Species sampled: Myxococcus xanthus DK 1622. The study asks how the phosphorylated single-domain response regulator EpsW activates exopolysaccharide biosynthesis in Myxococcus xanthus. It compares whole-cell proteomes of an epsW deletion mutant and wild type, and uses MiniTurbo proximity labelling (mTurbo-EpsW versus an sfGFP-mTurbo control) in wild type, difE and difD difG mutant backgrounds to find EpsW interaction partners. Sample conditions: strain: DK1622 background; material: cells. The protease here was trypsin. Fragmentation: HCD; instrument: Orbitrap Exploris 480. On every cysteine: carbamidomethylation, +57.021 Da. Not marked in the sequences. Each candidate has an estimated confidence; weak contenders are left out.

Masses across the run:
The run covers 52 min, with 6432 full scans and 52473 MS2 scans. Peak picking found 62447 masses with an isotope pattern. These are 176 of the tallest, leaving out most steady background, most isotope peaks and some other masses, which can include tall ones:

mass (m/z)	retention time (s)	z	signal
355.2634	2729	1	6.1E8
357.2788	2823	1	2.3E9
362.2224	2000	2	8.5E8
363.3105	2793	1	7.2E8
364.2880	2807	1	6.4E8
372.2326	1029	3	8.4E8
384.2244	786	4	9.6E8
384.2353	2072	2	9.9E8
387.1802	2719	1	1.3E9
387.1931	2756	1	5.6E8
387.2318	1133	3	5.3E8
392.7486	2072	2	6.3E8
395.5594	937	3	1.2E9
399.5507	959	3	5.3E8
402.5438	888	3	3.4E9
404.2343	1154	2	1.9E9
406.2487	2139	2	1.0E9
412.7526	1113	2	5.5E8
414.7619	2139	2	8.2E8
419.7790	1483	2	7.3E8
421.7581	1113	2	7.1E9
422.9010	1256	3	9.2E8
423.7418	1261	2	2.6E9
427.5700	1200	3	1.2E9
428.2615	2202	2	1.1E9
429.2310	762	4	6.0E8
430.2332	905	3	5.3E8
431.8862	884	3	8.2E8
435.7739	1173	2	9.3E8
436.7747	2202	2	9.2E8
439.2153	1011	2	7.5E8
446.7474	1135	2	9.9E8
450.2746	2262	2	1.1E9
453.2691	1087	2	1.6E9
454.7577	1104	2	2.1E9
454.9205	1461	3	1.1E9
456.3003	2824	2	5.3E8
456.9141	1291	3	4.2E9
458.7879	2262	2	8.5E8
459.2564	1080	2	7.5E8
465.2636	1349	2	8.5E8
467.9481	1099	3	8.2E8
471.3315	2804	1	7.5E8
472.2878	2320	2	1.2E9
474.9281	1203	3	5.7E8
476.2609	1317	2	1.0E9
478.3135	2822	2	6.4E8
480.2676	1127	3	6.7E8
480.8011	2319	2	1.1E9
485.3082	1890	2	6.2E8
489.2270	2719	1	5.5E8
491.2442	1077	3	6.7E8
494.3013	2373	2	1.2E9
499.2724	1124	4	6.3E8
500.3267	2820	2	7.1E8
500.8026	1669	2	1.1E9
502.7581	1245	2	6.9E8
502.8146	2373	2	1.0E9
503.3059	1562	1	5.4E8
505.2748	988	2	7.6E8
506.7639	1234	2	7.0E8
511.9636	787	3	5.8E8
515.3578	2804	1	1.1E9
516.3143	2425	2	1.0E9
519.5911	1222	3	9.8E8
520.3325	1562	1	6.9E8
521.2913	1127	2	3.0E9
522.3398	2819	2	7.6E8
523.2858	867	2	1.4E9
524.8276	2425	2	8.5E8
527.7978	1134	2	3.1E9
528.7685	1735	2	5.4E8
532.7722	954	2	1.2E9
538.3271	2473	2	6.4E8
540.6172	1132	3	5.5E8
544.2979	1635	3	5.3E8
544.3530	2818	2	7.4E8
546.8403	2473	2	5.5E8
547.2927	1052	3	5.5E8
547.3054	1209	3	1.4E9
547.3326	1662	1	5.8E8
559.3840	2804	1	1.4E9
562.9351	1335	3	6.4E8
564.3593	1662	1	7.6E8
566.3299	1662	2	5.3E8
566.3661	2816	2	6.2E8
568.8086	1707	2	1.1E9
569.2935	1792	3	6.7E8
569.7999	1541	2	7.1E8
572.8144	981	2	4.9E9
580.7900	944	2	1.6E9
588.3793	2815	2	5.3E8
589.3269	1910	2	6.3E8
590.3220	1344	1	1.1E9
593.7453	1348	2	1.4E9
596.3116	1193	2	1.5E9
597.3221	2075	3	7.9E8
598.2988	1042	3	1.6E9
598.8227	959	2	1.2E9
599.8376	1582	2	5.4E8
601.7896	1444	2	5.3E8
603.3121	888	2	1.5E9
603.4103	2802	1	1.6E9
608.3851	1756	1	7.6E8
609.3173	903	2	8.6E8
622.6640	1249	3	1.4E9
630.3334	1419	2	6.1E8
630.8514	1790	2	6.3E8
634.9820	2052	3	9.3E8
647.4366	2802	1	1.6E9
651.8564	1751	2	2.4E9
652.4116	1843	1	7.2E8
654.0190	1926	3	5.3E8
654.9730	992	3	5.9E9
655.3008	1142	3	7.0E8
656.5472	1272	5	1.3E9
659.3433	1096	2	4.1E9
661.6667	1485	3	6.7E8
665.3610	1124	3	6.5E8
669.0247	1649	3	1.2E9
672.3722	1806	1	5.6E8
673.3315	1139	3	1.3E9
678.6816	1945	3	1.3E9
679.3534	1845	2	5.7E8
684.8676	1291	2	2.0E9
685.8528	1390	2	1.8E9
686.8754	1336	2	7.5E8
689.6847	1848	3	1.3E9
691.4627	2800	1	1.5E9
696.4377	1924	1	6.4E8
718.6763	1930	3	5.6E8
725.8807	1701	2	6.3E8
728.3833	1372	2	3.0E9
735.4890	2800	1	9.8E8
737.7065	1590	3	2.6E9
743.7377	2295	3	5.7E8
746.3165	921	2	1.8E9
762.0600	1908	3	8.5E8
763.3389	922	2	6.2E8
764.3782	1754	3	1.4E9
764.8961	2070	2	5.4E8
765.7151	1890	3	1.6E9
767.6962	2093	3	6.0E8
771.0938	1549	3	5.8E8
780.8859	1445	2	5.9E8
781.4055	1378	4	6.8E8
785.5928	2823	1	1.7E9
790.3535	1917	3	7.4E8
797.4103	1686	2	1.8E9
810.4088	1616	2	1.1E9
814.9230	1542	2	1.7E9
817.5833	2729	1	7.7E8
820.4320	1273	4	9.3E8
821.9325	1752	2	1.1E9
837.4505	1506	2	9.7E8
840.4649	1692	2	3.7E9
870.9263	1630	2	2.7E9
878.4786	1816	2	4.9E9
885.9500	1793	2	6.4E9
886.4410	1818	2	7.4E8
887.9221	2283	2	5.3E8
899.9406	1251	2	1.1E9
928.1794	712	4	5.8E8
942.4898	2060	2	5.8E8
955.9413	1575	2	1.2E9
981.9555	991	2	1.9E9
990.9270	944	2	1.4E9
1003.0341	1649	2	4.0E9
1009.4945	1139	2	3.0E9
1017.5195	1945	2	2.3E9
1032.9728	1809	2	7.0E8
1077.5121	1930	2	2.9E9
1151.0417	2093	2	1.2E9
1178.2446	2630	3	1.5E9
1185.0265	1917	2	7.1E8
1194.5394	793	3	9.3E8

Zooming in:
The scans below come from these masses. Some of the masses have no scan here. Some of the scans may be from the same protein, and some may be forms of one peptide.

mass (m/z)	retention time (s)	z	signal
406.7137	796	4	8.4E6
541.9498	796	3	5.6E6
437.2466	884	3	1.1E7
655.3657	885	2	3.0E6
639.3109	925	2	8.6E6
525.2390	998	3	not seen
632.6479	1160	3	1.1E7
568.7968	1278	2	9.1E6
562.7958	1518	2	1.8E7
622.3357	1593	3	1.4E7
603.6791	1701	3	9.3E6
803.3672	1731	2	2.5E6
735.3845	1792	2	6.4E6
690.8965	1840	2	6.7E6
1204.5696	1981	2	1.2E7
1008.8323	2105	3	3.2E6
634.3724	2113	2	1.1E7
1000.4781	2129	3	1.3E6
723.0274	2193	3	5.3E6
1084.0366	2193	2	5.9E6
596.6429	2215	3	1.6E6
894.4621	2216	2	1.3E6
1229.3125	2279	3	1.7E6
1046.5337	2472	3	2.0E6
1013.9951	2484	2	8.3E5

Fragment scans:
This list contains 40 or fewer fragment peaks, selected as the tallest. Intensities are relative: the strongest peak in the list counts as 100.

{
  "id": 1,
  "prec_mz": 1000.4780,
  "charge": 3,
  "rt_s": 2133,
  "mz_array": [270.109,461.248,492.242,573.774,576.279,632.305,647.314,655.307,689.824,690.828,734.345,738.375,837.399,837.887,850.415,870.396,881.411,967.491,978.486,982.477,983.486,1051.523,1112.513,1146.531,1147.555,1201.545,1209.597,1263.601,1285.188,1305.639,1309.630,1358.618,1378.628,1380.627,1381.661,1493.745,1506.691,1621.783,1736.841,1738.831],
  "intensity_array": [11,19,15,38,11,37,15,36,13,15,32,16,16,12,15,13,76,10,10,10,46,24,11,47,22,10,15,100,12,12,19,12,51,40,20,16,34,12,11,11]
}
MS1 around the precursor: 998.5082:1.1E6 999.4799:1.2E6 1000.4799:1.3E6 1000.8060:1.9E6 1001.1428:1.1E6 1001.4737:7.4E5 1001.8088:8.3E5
Peak labels:
int PDG	270.109
y5	461.248
y6	576.279
y13(2+)	632.305
y7	647.314
y14(2+)	689.824
y8	734.345
y17-17(2+)	837.399
b11	870.396
y9	881.411
b12	983.486
y11	1051.523
b13	1146.531
y13	1263.601
b14	1309.630
y14	1378.628
b15	1380.627
b16	1493.745
y15	1506.691
b17	1621.783
b18	1736.841
Candidates, best first: {"SPAAGSGGPSTLYYAIQDPDGIFSADTGGAR": "75%", "PSAAGSGGPSTLYYAIQDPDGIFSADTGGAR": "15%"}
Protein: Lipoprotein (MXAN_3103, Q1D7R7), if the peptide is right

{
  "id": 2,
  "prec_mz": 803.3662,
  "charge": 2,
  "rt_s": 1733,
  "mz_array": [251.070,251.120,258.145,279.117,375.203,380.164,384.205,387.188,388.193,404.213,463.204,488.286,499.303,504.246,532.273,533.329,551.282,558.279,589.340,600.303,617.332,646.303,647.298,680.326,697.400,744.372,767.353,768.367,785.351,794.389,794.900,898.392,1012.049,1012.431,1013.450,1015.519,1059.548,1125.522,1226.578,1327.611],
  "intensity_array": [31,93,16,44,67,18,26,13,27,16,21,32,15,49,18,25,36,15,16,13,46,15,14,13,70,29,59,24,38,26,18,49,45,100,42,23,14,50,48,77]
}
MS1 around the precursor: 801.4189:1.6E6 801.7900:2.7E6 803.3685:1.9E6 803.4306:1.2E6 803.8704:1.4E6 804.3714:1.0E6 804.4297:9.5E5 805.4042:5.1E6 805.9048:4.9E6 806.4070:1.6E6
Peak labels:
a2	251.120
y2-18	258.145
b2	279.117
b3	380.164
y3-17	387.188
y3	404.213
b4-18	463.204
y4	551.282
y5	680.326
y6	767.353
y7	898.392
y8	1012.431
y9	1125.522
y10	1226.578
y11	1327.611
Candidates, best first: {"FMTTLNMSEFQEK": "99%"}
Protein: ATP-dependent chaperone protein ClpB (clpB, Q1D2Z9)

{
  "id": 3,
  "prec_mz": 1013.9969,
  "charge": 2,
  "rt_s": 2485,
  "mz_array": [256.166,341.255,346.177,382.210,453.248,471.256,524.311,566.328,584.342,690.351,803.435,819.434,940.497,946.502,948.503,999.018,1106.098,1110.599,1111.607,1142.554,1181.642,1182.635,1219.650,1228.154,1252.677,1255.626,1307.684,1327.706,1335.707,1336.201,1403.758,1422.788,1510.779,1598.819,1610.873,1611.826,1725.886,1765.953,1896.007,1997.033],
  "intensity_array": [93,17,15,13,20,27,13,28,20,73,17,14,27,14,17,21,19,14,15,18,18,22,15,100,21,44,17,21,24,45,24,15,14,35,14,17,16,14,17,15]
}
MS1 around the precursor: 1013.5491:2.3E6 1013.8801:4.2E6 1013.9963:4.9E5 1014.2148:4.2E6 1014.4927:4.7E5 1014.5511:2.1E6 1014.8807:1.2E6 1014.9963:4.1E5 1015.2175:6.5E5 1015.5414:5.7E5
Peak labels:
y10	1142.554
y11	1255.626
y14	1598.819
Candidates, best first: {"AGGDQPFVLFDEAGTFLSR": "60%"}
Protein: Lipoprotein (MXAN_3103, Q1D7R7), if the peptide is right
Apparently also in the isolation window: LAALGGTPFTLTGLDTSGLAAGLHLPVSEMK/3 at m/z 1013.55, with b3 256.166, b7 584.342, y6 690.351, y7 803.435, y8 940.497, y10 1110.599, y11 1181.642, y12 1252.677, y17 1725.886, y20 1997.033

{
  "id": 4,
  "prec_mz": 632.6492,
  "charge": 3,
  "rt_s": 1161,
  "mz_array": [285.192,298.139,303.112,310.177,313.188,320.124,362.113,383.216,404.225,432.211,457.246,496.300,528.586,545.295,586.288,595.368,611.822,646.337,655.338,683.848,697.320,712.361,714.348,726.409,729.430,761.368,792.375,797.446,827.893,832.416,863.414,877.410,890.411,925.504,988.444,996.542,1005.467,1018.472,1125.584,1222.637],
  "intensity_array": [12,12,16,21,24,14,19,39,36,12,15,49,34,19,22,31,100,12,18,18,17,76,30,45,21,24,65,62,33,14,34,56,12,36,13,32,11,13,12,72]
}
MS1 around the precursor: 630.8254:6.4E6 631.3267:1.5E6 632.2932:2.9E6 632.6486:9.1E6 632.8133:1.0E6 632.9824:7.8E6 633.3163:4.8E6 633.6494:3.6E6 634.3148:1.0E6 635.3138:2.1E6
Peak labels:
a4	285.192
int PEA	298.139
int AAC	303.112
b4	313.188
int CGGS	362.113
y3	383.216
y4	496.300
y5	595.368
y11(2+)	611.822
y12-18(2+)	646.337
y12(2+)	655.338
y13(2+)	683.848
y14(2+)	712.361
y6	726.409
y15(2+)	792.375
y7	797.446
y16(2+)	827.893
y17(2+)	863.414
y8	925.504
y9	996.542
y10	1125.584
y11	1222.637
Candidates, best first: {"AVAACGGSPEAQAMVLHAR": "90%"}
Protein: Methylmalonyl-CoA mutase, beta subunit (mutA, Q1DA38)
Apparently also in the isolation window: SKSEITDEQYQEFYK/3 at m/z 632.30, with y2 310.177, b4 432.211, y3 457.246, b5 545.295, y4 586.288, y5 714.348, b7 761.368, y6 877.410, b8 890.411, y7 1005.467, b9 1018.472

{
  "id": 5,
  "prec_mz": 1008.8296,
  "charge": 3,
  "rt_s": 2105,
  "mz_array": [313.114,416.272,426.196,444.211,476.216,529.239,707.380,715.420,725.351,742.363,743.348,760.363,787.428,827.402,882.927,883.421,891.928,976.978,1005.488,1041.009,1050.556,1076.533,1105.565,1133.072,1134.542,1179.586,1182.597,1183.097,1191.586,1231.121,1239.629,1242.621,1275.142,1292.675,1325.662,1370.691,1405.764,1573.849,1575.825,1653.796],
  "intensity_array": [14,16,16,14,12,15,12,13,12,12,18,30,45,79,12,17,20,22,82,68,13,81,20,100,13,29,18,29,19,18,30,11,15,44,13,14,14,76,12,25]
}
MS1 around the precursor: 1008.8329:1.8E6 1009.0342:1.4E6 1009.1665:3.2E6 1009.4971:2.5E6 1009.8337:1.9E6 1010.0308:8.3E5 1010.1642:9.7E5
Peak labels:
b4	476.216
b5-18	529.239
y7	715.420
b7-18	742.363
y14(2+)	743.348
b7	760.363
y16(2+)	827.402
y17-18(2+)	882.927
y17-17(2+)	883.421
y17(2+)	891.928
y19(2+)	976.978
y20(2+)	1005.488
y21(2+)	1041.009
y22(2+)	1076.533
y11	1105.565
y23(2+)	1133.072
y24(2+)	1182.597
y24(2+) 13C	1183.097
y25-17(2+)	1231.121
y25(2+)	1239.629
y12	1242.621
y26(2+)	1275.142
y27(2+)	1325.662
y13	1370.691
y16	1653.796
Candidates, best first: {"STWTANVLAAGGIEPADQHGFADIADAVAR": "99%"}
Protein: Methylmalonyl-CoA mutase, beta subunit (mutA, Q1DA38)

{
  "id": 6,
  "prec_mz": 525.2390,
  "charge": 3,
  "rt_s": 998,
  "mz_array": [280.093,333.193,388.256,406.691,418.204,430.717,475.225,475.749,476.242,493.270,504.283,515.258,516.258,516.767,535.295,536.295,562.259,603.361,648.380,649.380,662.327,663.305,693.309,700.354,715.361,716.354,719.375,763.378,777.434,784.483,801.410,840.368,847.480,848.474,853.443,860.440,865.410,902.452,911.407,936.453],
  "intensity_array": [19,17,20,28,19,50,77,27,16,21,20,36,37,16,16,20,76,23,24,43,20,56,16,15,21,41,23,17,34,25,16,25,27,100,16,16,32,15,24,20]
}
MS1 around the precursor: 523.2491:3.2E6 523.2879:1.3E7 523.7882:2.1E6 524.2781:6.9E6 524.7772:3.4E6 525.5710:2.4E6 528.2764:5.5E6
Peak labels:
y4	418.204
y5	475.225
y6	562.259
y7	663.305
b6	693.309
b7	840.368
b8	911.407
Candidates, best first: {"TFSHGYFATSGADGR": "90%"}
Protein: TonB-dependent receptor (MXAN_5726, Q1D0F9)

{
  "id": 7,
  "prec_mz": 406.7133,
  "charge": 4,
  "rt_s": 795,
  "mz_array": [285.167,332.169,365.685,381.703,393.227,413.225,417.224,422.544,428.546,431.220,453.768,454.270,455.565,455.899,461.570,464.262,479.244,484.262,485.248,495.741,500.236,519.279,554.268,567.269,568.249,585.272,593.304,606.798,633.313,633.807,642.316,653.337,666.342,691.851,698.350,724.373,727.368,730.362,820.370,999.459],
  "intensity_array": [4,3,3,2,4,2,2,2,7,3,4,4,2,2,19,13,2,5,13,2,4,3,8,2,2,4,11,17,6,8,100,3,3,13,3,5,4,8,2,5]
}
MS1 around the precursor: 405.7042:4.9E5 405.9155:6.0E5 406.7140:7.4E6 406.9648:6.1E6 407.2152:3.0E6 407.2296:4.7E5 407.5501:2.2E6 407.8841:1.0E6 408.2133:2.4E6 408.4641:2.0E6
Peak labels:
int AGR	285.167
y6(2+)	365.685
y3	393.227
y12(3+)	428.546
y13(3+)	461.570
y4	464.262
y14(3+)	485.248
y9(2+)	500.236
y5	593.304
y11(2+)	606.798
y12-18(2+)	633.313
y12-17(2+)	633.807
y12(2+)	642.316
y13(2+)	691.851
y14(2+)	727.368
y6	730.362
y9	999.459
Candidates, best first: {"AVAVAGRPGDHEAAFR": "99%"}
Protein: Methylmalonyl-CoA mutase, beta subunit (mutA, Q1DA38)

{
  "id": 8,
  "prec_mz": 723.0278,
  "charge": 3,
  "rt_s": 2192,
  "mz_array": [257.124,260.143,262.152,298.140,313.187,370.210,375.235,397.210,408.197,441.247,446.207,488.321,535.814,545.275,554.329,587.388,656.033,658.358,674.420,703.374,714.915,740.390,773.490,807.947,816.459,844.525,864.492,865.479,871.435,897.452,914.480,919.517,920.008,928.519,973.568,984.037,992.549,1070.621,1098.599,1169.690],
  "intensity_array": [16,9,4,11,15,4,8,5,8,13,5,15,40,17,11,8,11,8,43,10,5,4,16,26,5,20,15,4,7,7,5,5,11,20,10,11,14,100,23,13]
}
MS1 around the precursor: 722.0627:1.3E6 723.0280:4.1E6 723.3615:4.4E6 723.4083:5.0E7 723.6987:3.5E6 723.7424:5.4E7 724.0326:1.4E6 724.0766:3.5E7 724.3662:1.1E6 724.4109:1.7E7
Peak labels:
y6	703.374
y7	816.459
Candidates, best first: {"VADPAGGSYYLEQLTQDIAR": "60%"}
Protein: Methylmalonyl-CoA mutase, beta subunit (mutA, Q1DA38), if the peptide is right
Apparently also in the isolation window: AIQQLGEMKVPEAVSVLLSR/3 at m/z 723.41, with y2 262.152, b3 313.187, y3 375.235, b4 441.247, y4 488.321, b5 554.329, y5 587.388, y6 674.420, b7 740.390, y7 773.490, y8 844.525, b8 871.435, y9 973.568, y10 1070.621, b10 1098.599, y11 1169.690

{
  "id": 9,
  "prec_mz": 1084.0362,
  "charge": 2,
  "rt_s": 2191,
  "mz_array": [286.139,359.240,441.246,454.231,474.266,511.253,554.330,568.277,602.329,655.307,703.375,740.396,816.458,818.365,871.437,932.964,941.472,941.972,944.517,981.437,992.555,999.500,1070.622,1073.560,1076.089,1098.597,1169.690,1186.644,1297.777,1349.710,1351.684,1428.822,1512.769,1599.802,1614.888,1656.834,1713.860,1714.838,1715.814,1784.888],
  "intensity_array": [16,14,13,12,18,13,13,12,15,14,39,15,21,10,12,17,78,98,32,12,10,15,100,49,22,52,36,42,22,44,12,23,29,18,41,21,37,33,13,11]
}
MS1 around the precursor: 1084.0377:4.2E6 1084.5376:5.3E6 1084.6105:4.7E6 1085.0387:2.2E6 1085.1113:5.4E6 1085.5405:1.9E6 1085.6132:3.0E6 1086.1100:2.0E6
Peak labels:
b3	286.139
y3	359.240
b5	454.231
y4	474.266
b6	511.253
b7	568.277
y5	602.329
b8	655.307
y6	703.375
y7	816.458
b9	818.365
y17-17(2+)	932.964
y17(2+)	941.472
y17(2+) 13C	941.972
y8	944.517
b10	981.437
y9	1073.560
y10	1186.644
y11	1349.710
y12	1512.769
y13	1599.802
y14	1656.834
y15	1713.860
y16	1784.888
Candidates, best first: {"VADPAGGSYYLEQLTQDIAR": "99%"}
Protein: Methylmalonyl-CoA mutase, beta subunit (mutA, Q1DA38)
Apparently also in the isolation window: AIQQLGEMKVPEAVSVLLSR/2 at m/z 1084.61, with b4 441.246, b5 554.330, b7 740.396, b8 871.437, y10 1070.622, b10 1098.597, y11 1169.690, y13 1428.822, y15 1614.888

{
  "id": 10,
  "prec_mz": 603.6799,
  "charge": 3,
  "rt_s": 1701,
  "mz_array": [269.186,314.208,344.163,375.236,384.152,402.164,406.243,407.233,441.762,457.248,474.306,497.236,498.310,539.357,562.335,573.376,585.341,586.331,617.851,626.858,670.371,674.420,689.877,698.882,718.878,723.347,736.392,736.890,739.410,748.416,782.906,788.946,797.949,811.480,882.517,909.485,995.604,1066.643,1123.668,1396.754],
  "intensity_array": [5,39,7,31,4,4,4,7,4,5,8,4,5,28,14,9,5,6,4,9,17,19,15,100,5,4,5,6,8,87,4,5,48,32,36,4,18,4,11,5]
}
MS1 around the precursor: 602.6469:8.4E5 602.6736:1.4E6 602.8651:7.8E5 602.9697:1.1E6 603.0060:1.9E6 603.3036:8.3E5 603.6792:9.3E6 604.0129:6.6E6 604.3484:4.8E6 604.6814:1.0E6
Peak labels:
b3	314.208
y3	375.236
y7(2+)	406.243
y8(2+)	441.762
y4	474.306
y9(2+)	498.310
y11(2+)	562.335
y5	573.376
y12-18(2+)	617.851
y12(2+)	626.858
y13(2+)	670.371
y6	674.420
y14-18(2+)	689.877
y14(2+)	698.882
y15-18(2+)	739.410
y15(2+)	748.416
y16-18(2+)	788.946
y16(2+)	797.949
y7	811.480
y8	882.517
y9	995.604
y10	1066.643
y11	1123.668
y14	1396.754
Candidates, best first: {"TLVVGSEGALAHTVVSLR": "99%"}
Protein: TonB-dependent receptor (MXAN_5726, Q1D0F9)

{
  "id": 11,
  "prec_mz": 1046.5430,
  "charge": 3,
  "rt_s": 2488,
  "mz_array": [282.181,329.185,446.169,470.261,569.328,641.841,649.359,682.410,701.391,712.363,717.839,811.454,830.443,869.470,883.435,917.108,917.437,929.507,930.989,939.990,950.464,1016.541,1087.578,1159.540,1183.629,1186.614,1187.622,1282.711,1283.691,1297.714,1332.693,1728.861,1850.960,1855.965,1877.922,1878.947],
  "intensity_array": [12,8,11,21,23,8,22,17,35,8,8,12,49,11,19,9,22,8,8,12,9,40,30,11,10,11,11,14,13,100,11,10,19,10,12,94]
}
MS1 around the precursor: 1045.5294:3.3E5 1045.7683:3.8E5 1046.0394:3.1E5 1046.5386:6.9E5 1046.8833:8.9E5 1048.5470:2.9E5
Peak labels:
int PIA	282.181
int VAGT	329.185
int CAVD	446.169
b5	470.261
b6	569.328
y13(2+)	649.359
b7	682.410
y7	701.391
b8	811.454
y8	830.443
y9	929.507
y10	1016.541
y11	1087.578
b12	1183.629
b13	1282.711
y13	1297.714
y18	1855.965
Candidates, best first: {"AGDIIVLEGTDVVCAVDLPIASVEPVAGTTR": "90%"}
Protein: Lipoprotein (MXAN_3103, Q1D7R7)

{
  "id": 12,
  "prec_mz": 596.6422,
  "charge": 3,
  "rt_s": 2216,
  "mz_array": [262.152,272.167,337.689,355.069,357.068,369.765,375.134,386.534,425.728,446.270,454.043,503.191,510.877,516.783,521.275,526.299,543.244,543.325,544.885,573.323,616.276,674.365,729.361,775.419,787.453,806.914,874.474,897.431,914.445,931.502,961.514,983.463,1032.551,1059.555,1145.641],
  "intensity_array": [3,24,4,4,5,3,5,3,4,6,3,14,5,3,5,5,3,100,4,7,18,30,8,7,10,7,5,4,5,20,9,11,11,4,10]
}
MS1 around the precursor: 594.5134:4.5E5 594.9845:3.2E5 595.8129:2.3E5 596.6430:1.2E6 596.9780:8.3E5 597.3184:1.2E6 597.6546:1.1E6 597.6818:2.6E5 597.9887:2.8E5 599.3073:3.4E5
Peak labels:
y2	262.152
y5(2+)	272.167
y6(2+)	337.689
b3	375.134
y4	446.270
b4	503.191
y10-18(2+)	521.275
y5-17	526.299
y5	543.325
b5	616.276
y6	674.365
b6	729.361
y7	787.453
y8	874.474
b8	914.445
y9	931.502
b9-18	983.463
y10	1059.555
Candidates, best first: {"NMEQILQGSLMPALSR": "99%"}
Protein: ATP-dependent chaperone protein ClpB (clpB, Q1D2Z9)

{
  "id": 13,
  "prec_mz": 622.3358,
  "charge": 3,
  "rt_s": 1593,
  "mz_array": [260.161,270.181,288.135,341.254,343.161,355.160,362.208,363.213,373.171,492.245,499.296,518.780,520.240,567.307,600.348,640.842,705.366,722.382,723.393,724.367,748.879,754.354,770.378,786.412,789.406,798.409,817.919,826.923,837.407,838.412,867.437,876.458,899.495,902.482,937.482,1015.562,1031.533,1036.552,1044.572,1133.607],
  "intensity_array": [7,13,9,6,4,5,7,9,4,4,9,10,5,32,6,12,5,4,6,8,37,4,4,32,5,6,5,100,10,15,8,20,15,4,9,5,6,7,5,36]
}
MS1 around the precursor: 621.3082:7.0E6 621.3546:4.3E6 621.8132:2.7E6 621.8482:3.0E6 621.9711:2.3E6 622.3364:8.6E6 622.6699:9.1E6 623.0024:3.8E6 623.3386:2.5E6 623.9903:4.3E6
Peak labels:
b3	270.181
int GVSE	373.171
y4	499.296
y9(2+)	518.780
y10(2+)	567.307
y5	600.348
y11(2+)	640.842
y12(2+)	705.366
y13(2+)	748.879
y7	786.412
y14-18(2+)	789.406
y14(2+)	798.409
y15-18(2+)	817.919
y15(2+)	826.923
y16(2+)	876.458
y8	899.495
y9	1036.552
y10	1133.607
Candidates, best first: {"IVGVSEFPHLGETPVQR": "99%"}
Protein: Methylmalonyl-CoA mutase, beta subunit (mutA, Q1DA38)

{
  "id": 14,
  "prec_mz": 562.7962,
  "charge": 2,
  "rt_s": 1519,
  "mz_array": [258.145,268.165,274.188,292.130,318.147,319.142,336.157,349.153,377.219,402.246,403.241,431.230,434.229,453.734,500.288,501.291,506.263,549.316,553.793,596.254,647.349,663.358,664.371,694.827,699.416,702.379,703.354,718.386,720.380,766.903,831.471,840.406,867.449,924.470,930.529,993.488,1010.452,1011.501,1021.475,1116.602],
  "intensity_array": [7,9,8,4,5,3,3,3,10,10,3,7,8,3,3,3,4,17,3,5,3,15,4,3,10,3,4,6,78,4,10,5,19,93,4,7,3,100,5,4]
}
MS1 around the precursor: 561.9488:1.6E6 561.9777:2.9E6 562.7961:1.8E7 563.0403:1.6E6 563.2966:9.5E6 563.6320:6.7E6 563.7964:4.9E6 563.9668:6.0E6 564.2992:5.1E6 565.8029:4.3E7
Peak labels:
b3	258.145
y2	274.188
int SGF	292.130
int FGN	319.142
int SGFG	349.153
y3	402.246
y7(2+)	434.229
y4	549.316
parent-18(2+)	553.793
y5	663.358
y6-17	703.354
y6	720.380
y7	867.449
y8	924.470
y9-18	993.488
y9	1011.501
Candidates, best first: {"ISGFGNFQVR": "99%"}
Protein: Integration host factor subunit alpha (ihfA, Q1D6D8)
Apparently also in the isolation window: GVESSLDAVLADQTKR/3 at m/z 563.63, with y5 647.349, y6 718.386, y7 831.471, y10 1116.602

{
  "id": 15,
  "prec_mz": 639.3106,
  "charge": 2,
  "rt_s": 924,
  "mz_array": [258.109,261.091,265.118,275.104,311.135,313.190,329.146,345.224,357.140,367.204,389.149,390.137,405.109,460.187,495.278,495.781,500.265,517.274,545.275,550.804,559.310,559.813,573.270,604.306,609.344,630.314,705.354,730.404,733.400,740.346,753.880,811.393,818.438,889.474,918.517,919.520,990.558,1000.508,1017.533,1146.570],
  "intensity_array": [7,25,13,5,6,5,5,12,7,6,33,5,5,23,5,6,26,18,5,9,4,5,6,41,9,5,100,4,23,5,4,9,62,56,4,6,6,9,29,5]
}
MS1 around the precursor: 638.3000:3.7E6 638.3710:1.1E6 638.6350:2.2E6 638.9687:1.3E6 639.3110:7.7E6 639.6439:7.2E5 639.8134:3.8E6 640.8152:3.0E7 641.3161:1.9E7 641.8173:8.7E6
Peak labels:
int EQ	258.109
b2	261.091
int EQA-18	311.135
int QAL	313.190
int EQA	329.146
y3	345.224
b3	389.149
b4	460.187
y10-18(2+)	500.265
y5	517.274
a5	545.275
b5	573.270
y6	604.306
y7	705.354
y8	818.438
y9	889.474
y10-17	1000.508
y10	1017.533
y11	1146.570
Candidates, best first: {"MEQALTSGDVAR": "99%"}
Protein: Methylmalonyl-CoA mutase, beta subunit (mutA, Q1DA38)

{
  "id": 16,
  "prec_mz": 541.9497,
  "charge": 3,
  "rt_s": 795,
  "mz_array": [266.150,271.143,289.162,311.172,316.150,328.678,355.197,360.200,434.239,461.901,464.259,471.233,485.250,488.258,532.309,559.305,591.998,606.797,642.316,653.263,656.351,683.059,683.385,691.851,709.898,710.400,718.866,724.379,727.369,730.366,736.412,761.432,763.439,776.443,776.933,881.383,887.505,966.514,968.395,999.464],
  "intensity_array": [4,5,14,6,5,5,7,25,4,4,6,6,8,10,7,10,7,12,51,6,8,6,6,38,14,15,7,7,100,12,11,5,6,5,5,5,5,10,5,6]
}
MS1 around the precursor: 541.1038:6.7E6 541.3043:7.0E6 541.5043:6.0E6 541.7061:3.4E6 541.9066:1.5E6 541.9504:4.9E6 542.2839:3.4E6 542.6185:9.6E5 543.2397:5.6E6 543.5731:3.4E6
The same neutral mass as scan 7, at another charge and at about the same time. The peaks in common include that scan's y4, y6, y9, y11(2+), y12(2+), y13(2+), y14(2+) and y14(3+).
Peak labels:
y4	464.259
y14(3+)	485.250
y11(2+)	606.797
y12(2+)	642.316
y13(2+)	691.851
y14(2+)	727.369
y6	730.366
y9	999.464
Candidates, best first: {"AVAVAGRPGDHEAAFR": "90%"}
Protein: Methylmalonyl-CoA mutase, beta subunit (mutA, Q1DA38)

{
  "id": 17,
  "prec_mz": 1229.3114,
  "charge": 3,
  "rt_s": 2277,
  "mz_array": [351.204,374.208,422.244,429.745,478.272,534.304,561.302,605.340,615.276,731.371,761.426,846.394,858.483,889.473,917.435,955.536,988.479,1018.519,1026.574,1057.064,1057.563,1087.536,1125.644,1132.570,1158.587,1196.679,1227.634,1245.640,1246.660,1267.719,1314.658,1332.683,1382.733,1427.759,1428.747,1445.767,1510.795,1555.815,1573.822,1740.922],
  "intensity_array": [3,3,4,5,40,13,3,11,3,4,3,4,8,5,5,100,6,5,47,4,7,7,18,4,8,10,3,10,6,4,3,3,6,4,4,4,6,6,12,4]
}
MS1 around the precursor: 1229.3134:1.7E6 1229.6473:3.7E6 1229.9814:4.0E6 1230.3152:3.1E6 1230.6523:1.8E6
Peak labels:
int PPGV	351.204
int PLY	374.208
y8(2+)	429.745
y9(2+)	478.272
y4	534.304
b5	561.302
y5	605.340
int PLYTQQ	731.371
y7	761.426
y8	858.483
b8	889.473
y9	955.536
b9	1018.519
y10	1026.574
y20(2+)	1057.064
y20(2+) 13C	1057.563
y11	1125.644
b11	1132.570
y12	1196.679
b12-18	1227.634
b12	1245.640
y13	1267.719
b13-18	1314.658
b13	1332.683
y14	1382.733
b14-18	1427.759
b14-17	1428.747
b14	1445.767
y15	1510.795
b15-18	1555.815
b15	1573.822
Candidates, best first: {"FTALQSQLEGGLSLQPLYTQQDAAVAPPGVAPYVR": "99%"}
Protein: Methylmalonyl-CoA mutase, beta subunit (mutA, Q1DA38)

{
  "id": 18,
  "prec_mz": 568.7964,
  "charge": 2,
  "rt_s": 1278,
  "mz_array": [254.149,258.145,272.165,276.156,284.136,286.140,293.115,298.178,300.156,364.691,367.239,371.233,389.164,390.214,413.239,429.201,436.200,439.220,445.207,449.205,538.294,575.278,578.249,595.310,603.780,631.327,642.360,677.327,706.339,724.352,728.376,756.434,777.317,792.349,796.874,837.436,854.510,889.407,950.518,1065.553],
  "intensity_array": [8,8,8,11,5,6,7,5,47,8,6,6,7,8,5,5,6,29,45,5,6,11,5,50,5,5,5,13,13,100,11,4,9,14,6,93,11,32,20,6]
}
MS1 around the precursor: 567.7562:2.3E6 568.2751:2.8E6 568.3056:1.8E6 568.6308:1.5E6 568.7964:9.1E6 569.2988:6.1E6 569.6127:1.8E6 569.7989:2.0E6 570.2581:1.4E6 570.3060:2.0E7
Peak labels:
y2-18	258.145
y2	276.156
int EGV	286.140
int YE	293.115
b3	300.156
b4	413.239
y3	439.220
int EGVY	449.205
y5	595.310
y6-18	706.339
y6	724.352
y7	837.436
y8	950.518
y9	1065.553
Candidates, best first: {"ADIIEGVYEK": "99%"}
Protein: Integration host factor subunit alpha (ihfA, Q1D6D8)

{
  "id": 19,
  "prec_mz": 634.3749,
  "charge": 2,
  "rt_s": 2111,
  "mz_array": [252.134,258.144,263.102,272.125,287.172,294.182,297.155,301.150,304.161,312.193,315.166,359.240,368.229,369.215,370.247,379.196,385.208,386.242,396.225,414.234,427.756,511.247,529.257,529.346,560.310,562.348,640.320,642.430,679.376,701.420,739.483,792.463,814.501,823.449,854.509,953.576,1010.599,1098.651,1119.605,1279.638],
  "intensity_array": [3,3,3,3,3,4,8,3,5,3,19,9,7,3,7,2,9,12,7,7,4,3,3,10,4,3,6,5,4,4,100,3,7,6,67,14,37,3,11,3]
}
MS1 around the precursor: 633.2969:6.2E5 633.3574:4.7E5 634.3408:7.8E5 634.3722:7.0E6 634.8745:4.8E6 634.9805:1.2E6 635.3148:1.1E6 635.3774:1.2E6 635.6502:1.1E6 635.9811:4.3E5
Peak labels:
b3	258.144
int GVD	272.125
a4	287.172
b4-18	297.155
b4	315.166
y3	359.240
y7(2+)	370.247
int LGVD	385.208
a5	386.242
b5-18	396.225
b5	414.234
y8(2+)	427.756
b6-18	511.247
b6	529.257
y5	529.346
y11(2+)	562.348
y6	642.430
y7	739.483
y8	854.509
y9	953.576
y10	1010.599
Candidates, best first: {"GSLGVDPLGILAR": "99%"}
Protein: Methylmalonyl-CoA mutase, beta subunit (mutA, Q1DA38)
Apparently also in the isolation window: DFTFICPTEIAEFGKK/3 at m/z 634.98, with b2 263.102, y6 679.376, y7 792.463, y10 1119.605, y11 1279.638

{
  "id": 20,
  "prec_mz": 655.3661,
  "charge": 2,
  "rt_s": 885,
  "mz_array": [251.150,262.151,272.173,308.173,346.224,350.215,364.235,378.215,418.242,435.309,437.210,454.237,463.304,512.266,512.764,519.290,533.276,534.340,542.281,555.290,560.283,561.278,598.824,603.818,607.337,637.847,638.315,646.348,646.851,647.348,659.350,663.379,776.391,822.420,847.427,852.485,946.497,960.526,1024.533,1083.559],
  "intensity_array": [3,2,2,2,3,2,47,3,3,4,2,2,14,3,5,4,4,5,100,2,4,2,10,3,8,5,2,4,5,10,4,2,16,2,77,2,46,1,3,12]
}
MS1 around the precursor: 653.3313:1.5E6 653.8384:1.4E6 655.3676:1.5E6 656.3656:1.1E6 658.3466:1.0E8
Peak labels:
int LH	251.150
y2	262.151
int HVA	308.173
b3-18	346.224
b3	364.235
y4	418.242
a4	435.309
b4	463.304
y5	519.290
y10-18(2+)	533.276
b5	534.340
y10(2+)	542.281
y11(2+)	598.824
parent-17(2+)	646.851
y6	647.348
b6	663.379
y7	776.391
y8	847.427
y9	946.497
y10	1083.559
Candidates, best first: {"LLHVAEQTGVSR": "99%"}
Protein: Methylmalonyl-CoA mutase, beta subunit (mutA, Q1DA38)

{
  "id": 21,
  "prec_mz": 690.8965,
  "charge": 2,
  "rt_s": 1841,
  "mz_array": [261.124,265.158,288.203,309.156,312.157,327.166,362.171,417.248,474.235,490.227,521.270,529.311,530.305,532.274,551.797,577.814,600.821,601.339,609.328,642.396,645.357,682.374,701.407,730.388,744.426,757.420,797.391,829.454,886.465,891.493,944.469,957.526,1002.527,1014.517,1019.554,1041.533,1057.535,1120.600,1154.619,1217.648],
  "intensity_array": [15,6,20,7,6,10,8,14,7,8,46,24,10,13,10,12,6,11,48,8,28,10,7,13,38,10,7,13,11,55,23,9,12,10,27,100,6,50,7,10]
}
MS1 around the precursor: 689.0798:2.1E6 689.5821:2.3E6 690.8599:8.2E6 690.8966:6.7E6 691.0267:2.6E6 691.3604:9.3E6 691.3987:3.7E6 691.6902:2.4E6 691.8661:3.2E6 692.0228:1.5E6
Peak labels:
int PDV	312.157
y10(2+)	521.270
y5	530.305
y11(2+)	577.814
y6	601.339
y7	730.388
y8	829.454
y10	1041.533
y11	1154.619
Candidates, best first: {"ILIPDVEAINAGR": "99%"}
Protein: Lipoprotein (MXAN_3103, Q1D7R7)
Apparently also in the isolation window: YPTQFVIDELR/2 at m/z 690.86, with b2 261.124, y2 288.203, b3 362.171, y3 417.248, b4 490.227, y4 532.274, y5 645.357, y6 744.426, y7 891.493, y8 1019.554, y9 1120.600, y10 1217.648

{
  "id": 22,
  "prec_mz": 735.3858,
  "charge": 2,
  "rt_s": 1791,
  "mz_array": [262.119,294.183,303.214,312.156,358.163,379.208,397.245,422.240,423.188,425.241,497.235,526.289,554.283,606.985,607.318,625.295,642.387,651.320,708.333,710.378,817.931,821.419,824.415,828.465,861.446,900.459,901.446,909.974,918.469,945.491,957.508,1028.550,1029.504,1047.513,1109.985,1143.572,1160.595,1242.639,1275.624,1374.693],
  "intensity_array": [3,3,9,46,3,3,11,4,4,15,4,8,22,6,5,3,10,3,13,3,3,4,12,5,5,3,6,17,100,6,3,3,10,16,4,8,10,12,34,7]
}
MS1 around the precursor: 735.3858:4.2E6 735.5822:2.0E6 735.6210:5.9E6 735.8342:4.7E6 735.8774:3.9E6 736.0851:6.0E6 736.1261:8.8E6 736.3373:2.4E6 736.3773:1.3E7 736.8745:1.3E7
Peak labels:
y6	642.387
y7	828.465
y8	957.508
y9	1028.550
y10	1143.572
y11	1242.639
Candidates, best first: {"VQVDAEWPVADLK": "90%"}
Protein: TonB-dependent receptor (MXAN_5726, Q1D0F9)

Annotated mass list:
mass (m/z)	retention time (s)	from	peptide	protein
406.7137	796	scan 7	AVAVAGRPGDHEAAFR	mutA
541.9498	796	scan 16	AVAVAGRPGDHEAAFR	mutA
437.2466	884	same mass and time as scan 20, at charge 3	LLHVAEQTGVSR	mutA
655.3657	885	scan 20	LLHVAEQTGVSR	mutA
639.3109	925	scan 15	MEQALTSGDVAR	mutA
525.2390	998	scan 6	TFSHGYFATSGADGR	TonB-dependent receptor (Q1D0F9)
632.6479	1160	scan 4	AVAACGGSPEAQAMVLHAR	mutA
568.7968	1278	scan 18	ADIIEGVYEK	ihfA
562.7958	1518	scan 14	ISGFGNFQVR	ihfA
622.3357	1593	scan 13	IVGVSEFPHLGETPVQR	mutA
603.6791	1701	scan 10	TLVVGSEGALAHTVVSLR	TonB-dependent receptor (Q1D0F9)
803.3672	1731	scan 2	FMTTLNMSEFQEK	clpB
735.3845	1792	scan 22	VQVDAEWPVADLK	TonB-dependent receptor (Q1D0F9)
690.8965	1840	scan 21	ILIPDVEAINAGR	Lipoprotein (Q1D7R7)
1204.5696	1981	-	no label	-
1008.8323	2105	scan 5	STWTANVLAAGGIEPADQHGFADIADAVAR	mutA
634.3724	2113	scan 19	GSLGVDPLGILAR	mutA
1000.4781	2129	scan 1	SPAAGSGGPSTLYYAIQDPDGIFSADTGGAR (uncertain)	Lipoprotein (Q1D7R7), if the peptide is right
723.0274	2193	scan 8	VADPAGGSYYLEQLTQDIAR (uncertain)	mutA, if the peptide is right
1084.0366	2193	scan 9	VADPAGGSYYLEQLTQDIAR	mutA
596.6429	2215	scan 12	NMEQILQGSLMPALSR	clpB
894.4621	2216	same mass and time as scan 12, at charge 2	NMEQILQGSLMPALSR	clpB
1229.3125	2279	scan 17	FTALQSQLEGGLSLQPLYTQQDAAVAPPGVAPYVR	mutA
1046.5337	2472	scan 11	AGDIIVLEGTDVVCAVDLPIASVEPVAGTTR	Lipoprotein (Q1D7R7)
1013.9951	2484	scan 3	AGGDQPFVLFDEAGTFLSR (uncertain)	Lipoprotein (Q1D7R7), if the peptide is right

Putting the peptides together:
- Scans 2 and 12: 2 peptides of ATP-dependent chaperone protein ClpB (clpB, Q1D2Z9). These scans cover residues 647-659 and 838-853 of its 885 residues.
- Scans 4, 5, 7, 9, 13, 15, 16, 17, 19 and 20: 9 peptides of Methylmalonyl-CoA mutase, beta subunit (mutA, Q1DA38). These scans cover residues 33-67, 155-166, 171-183, 288-306, 375-394, 409-420, 440-456, 518-547 and 583-598 of its 626 residues. Scan 8 may belong here too.
- Scans 6, 10 and 22: 3 peptides of TonB-dependent receptor (MXAN_5726, Q1D0F9). These scans cover residues 99-116, 214-228 and 262-274 of its 274 residues.
- Scans 11 and 21: 2 peptides of Lipoprotein (MXAN_3103, Q1D7R7). These scans cover residues 281-293 and 482-512 of its 694 residues. Scans 1 and 3 may belong here too.
- Scans 14 and 18: 2 peptides of Integration host factor subunit alpha (ihfA, Q1D6D8). These scans cover residues 4-13 and 44-53 of its 129 residues.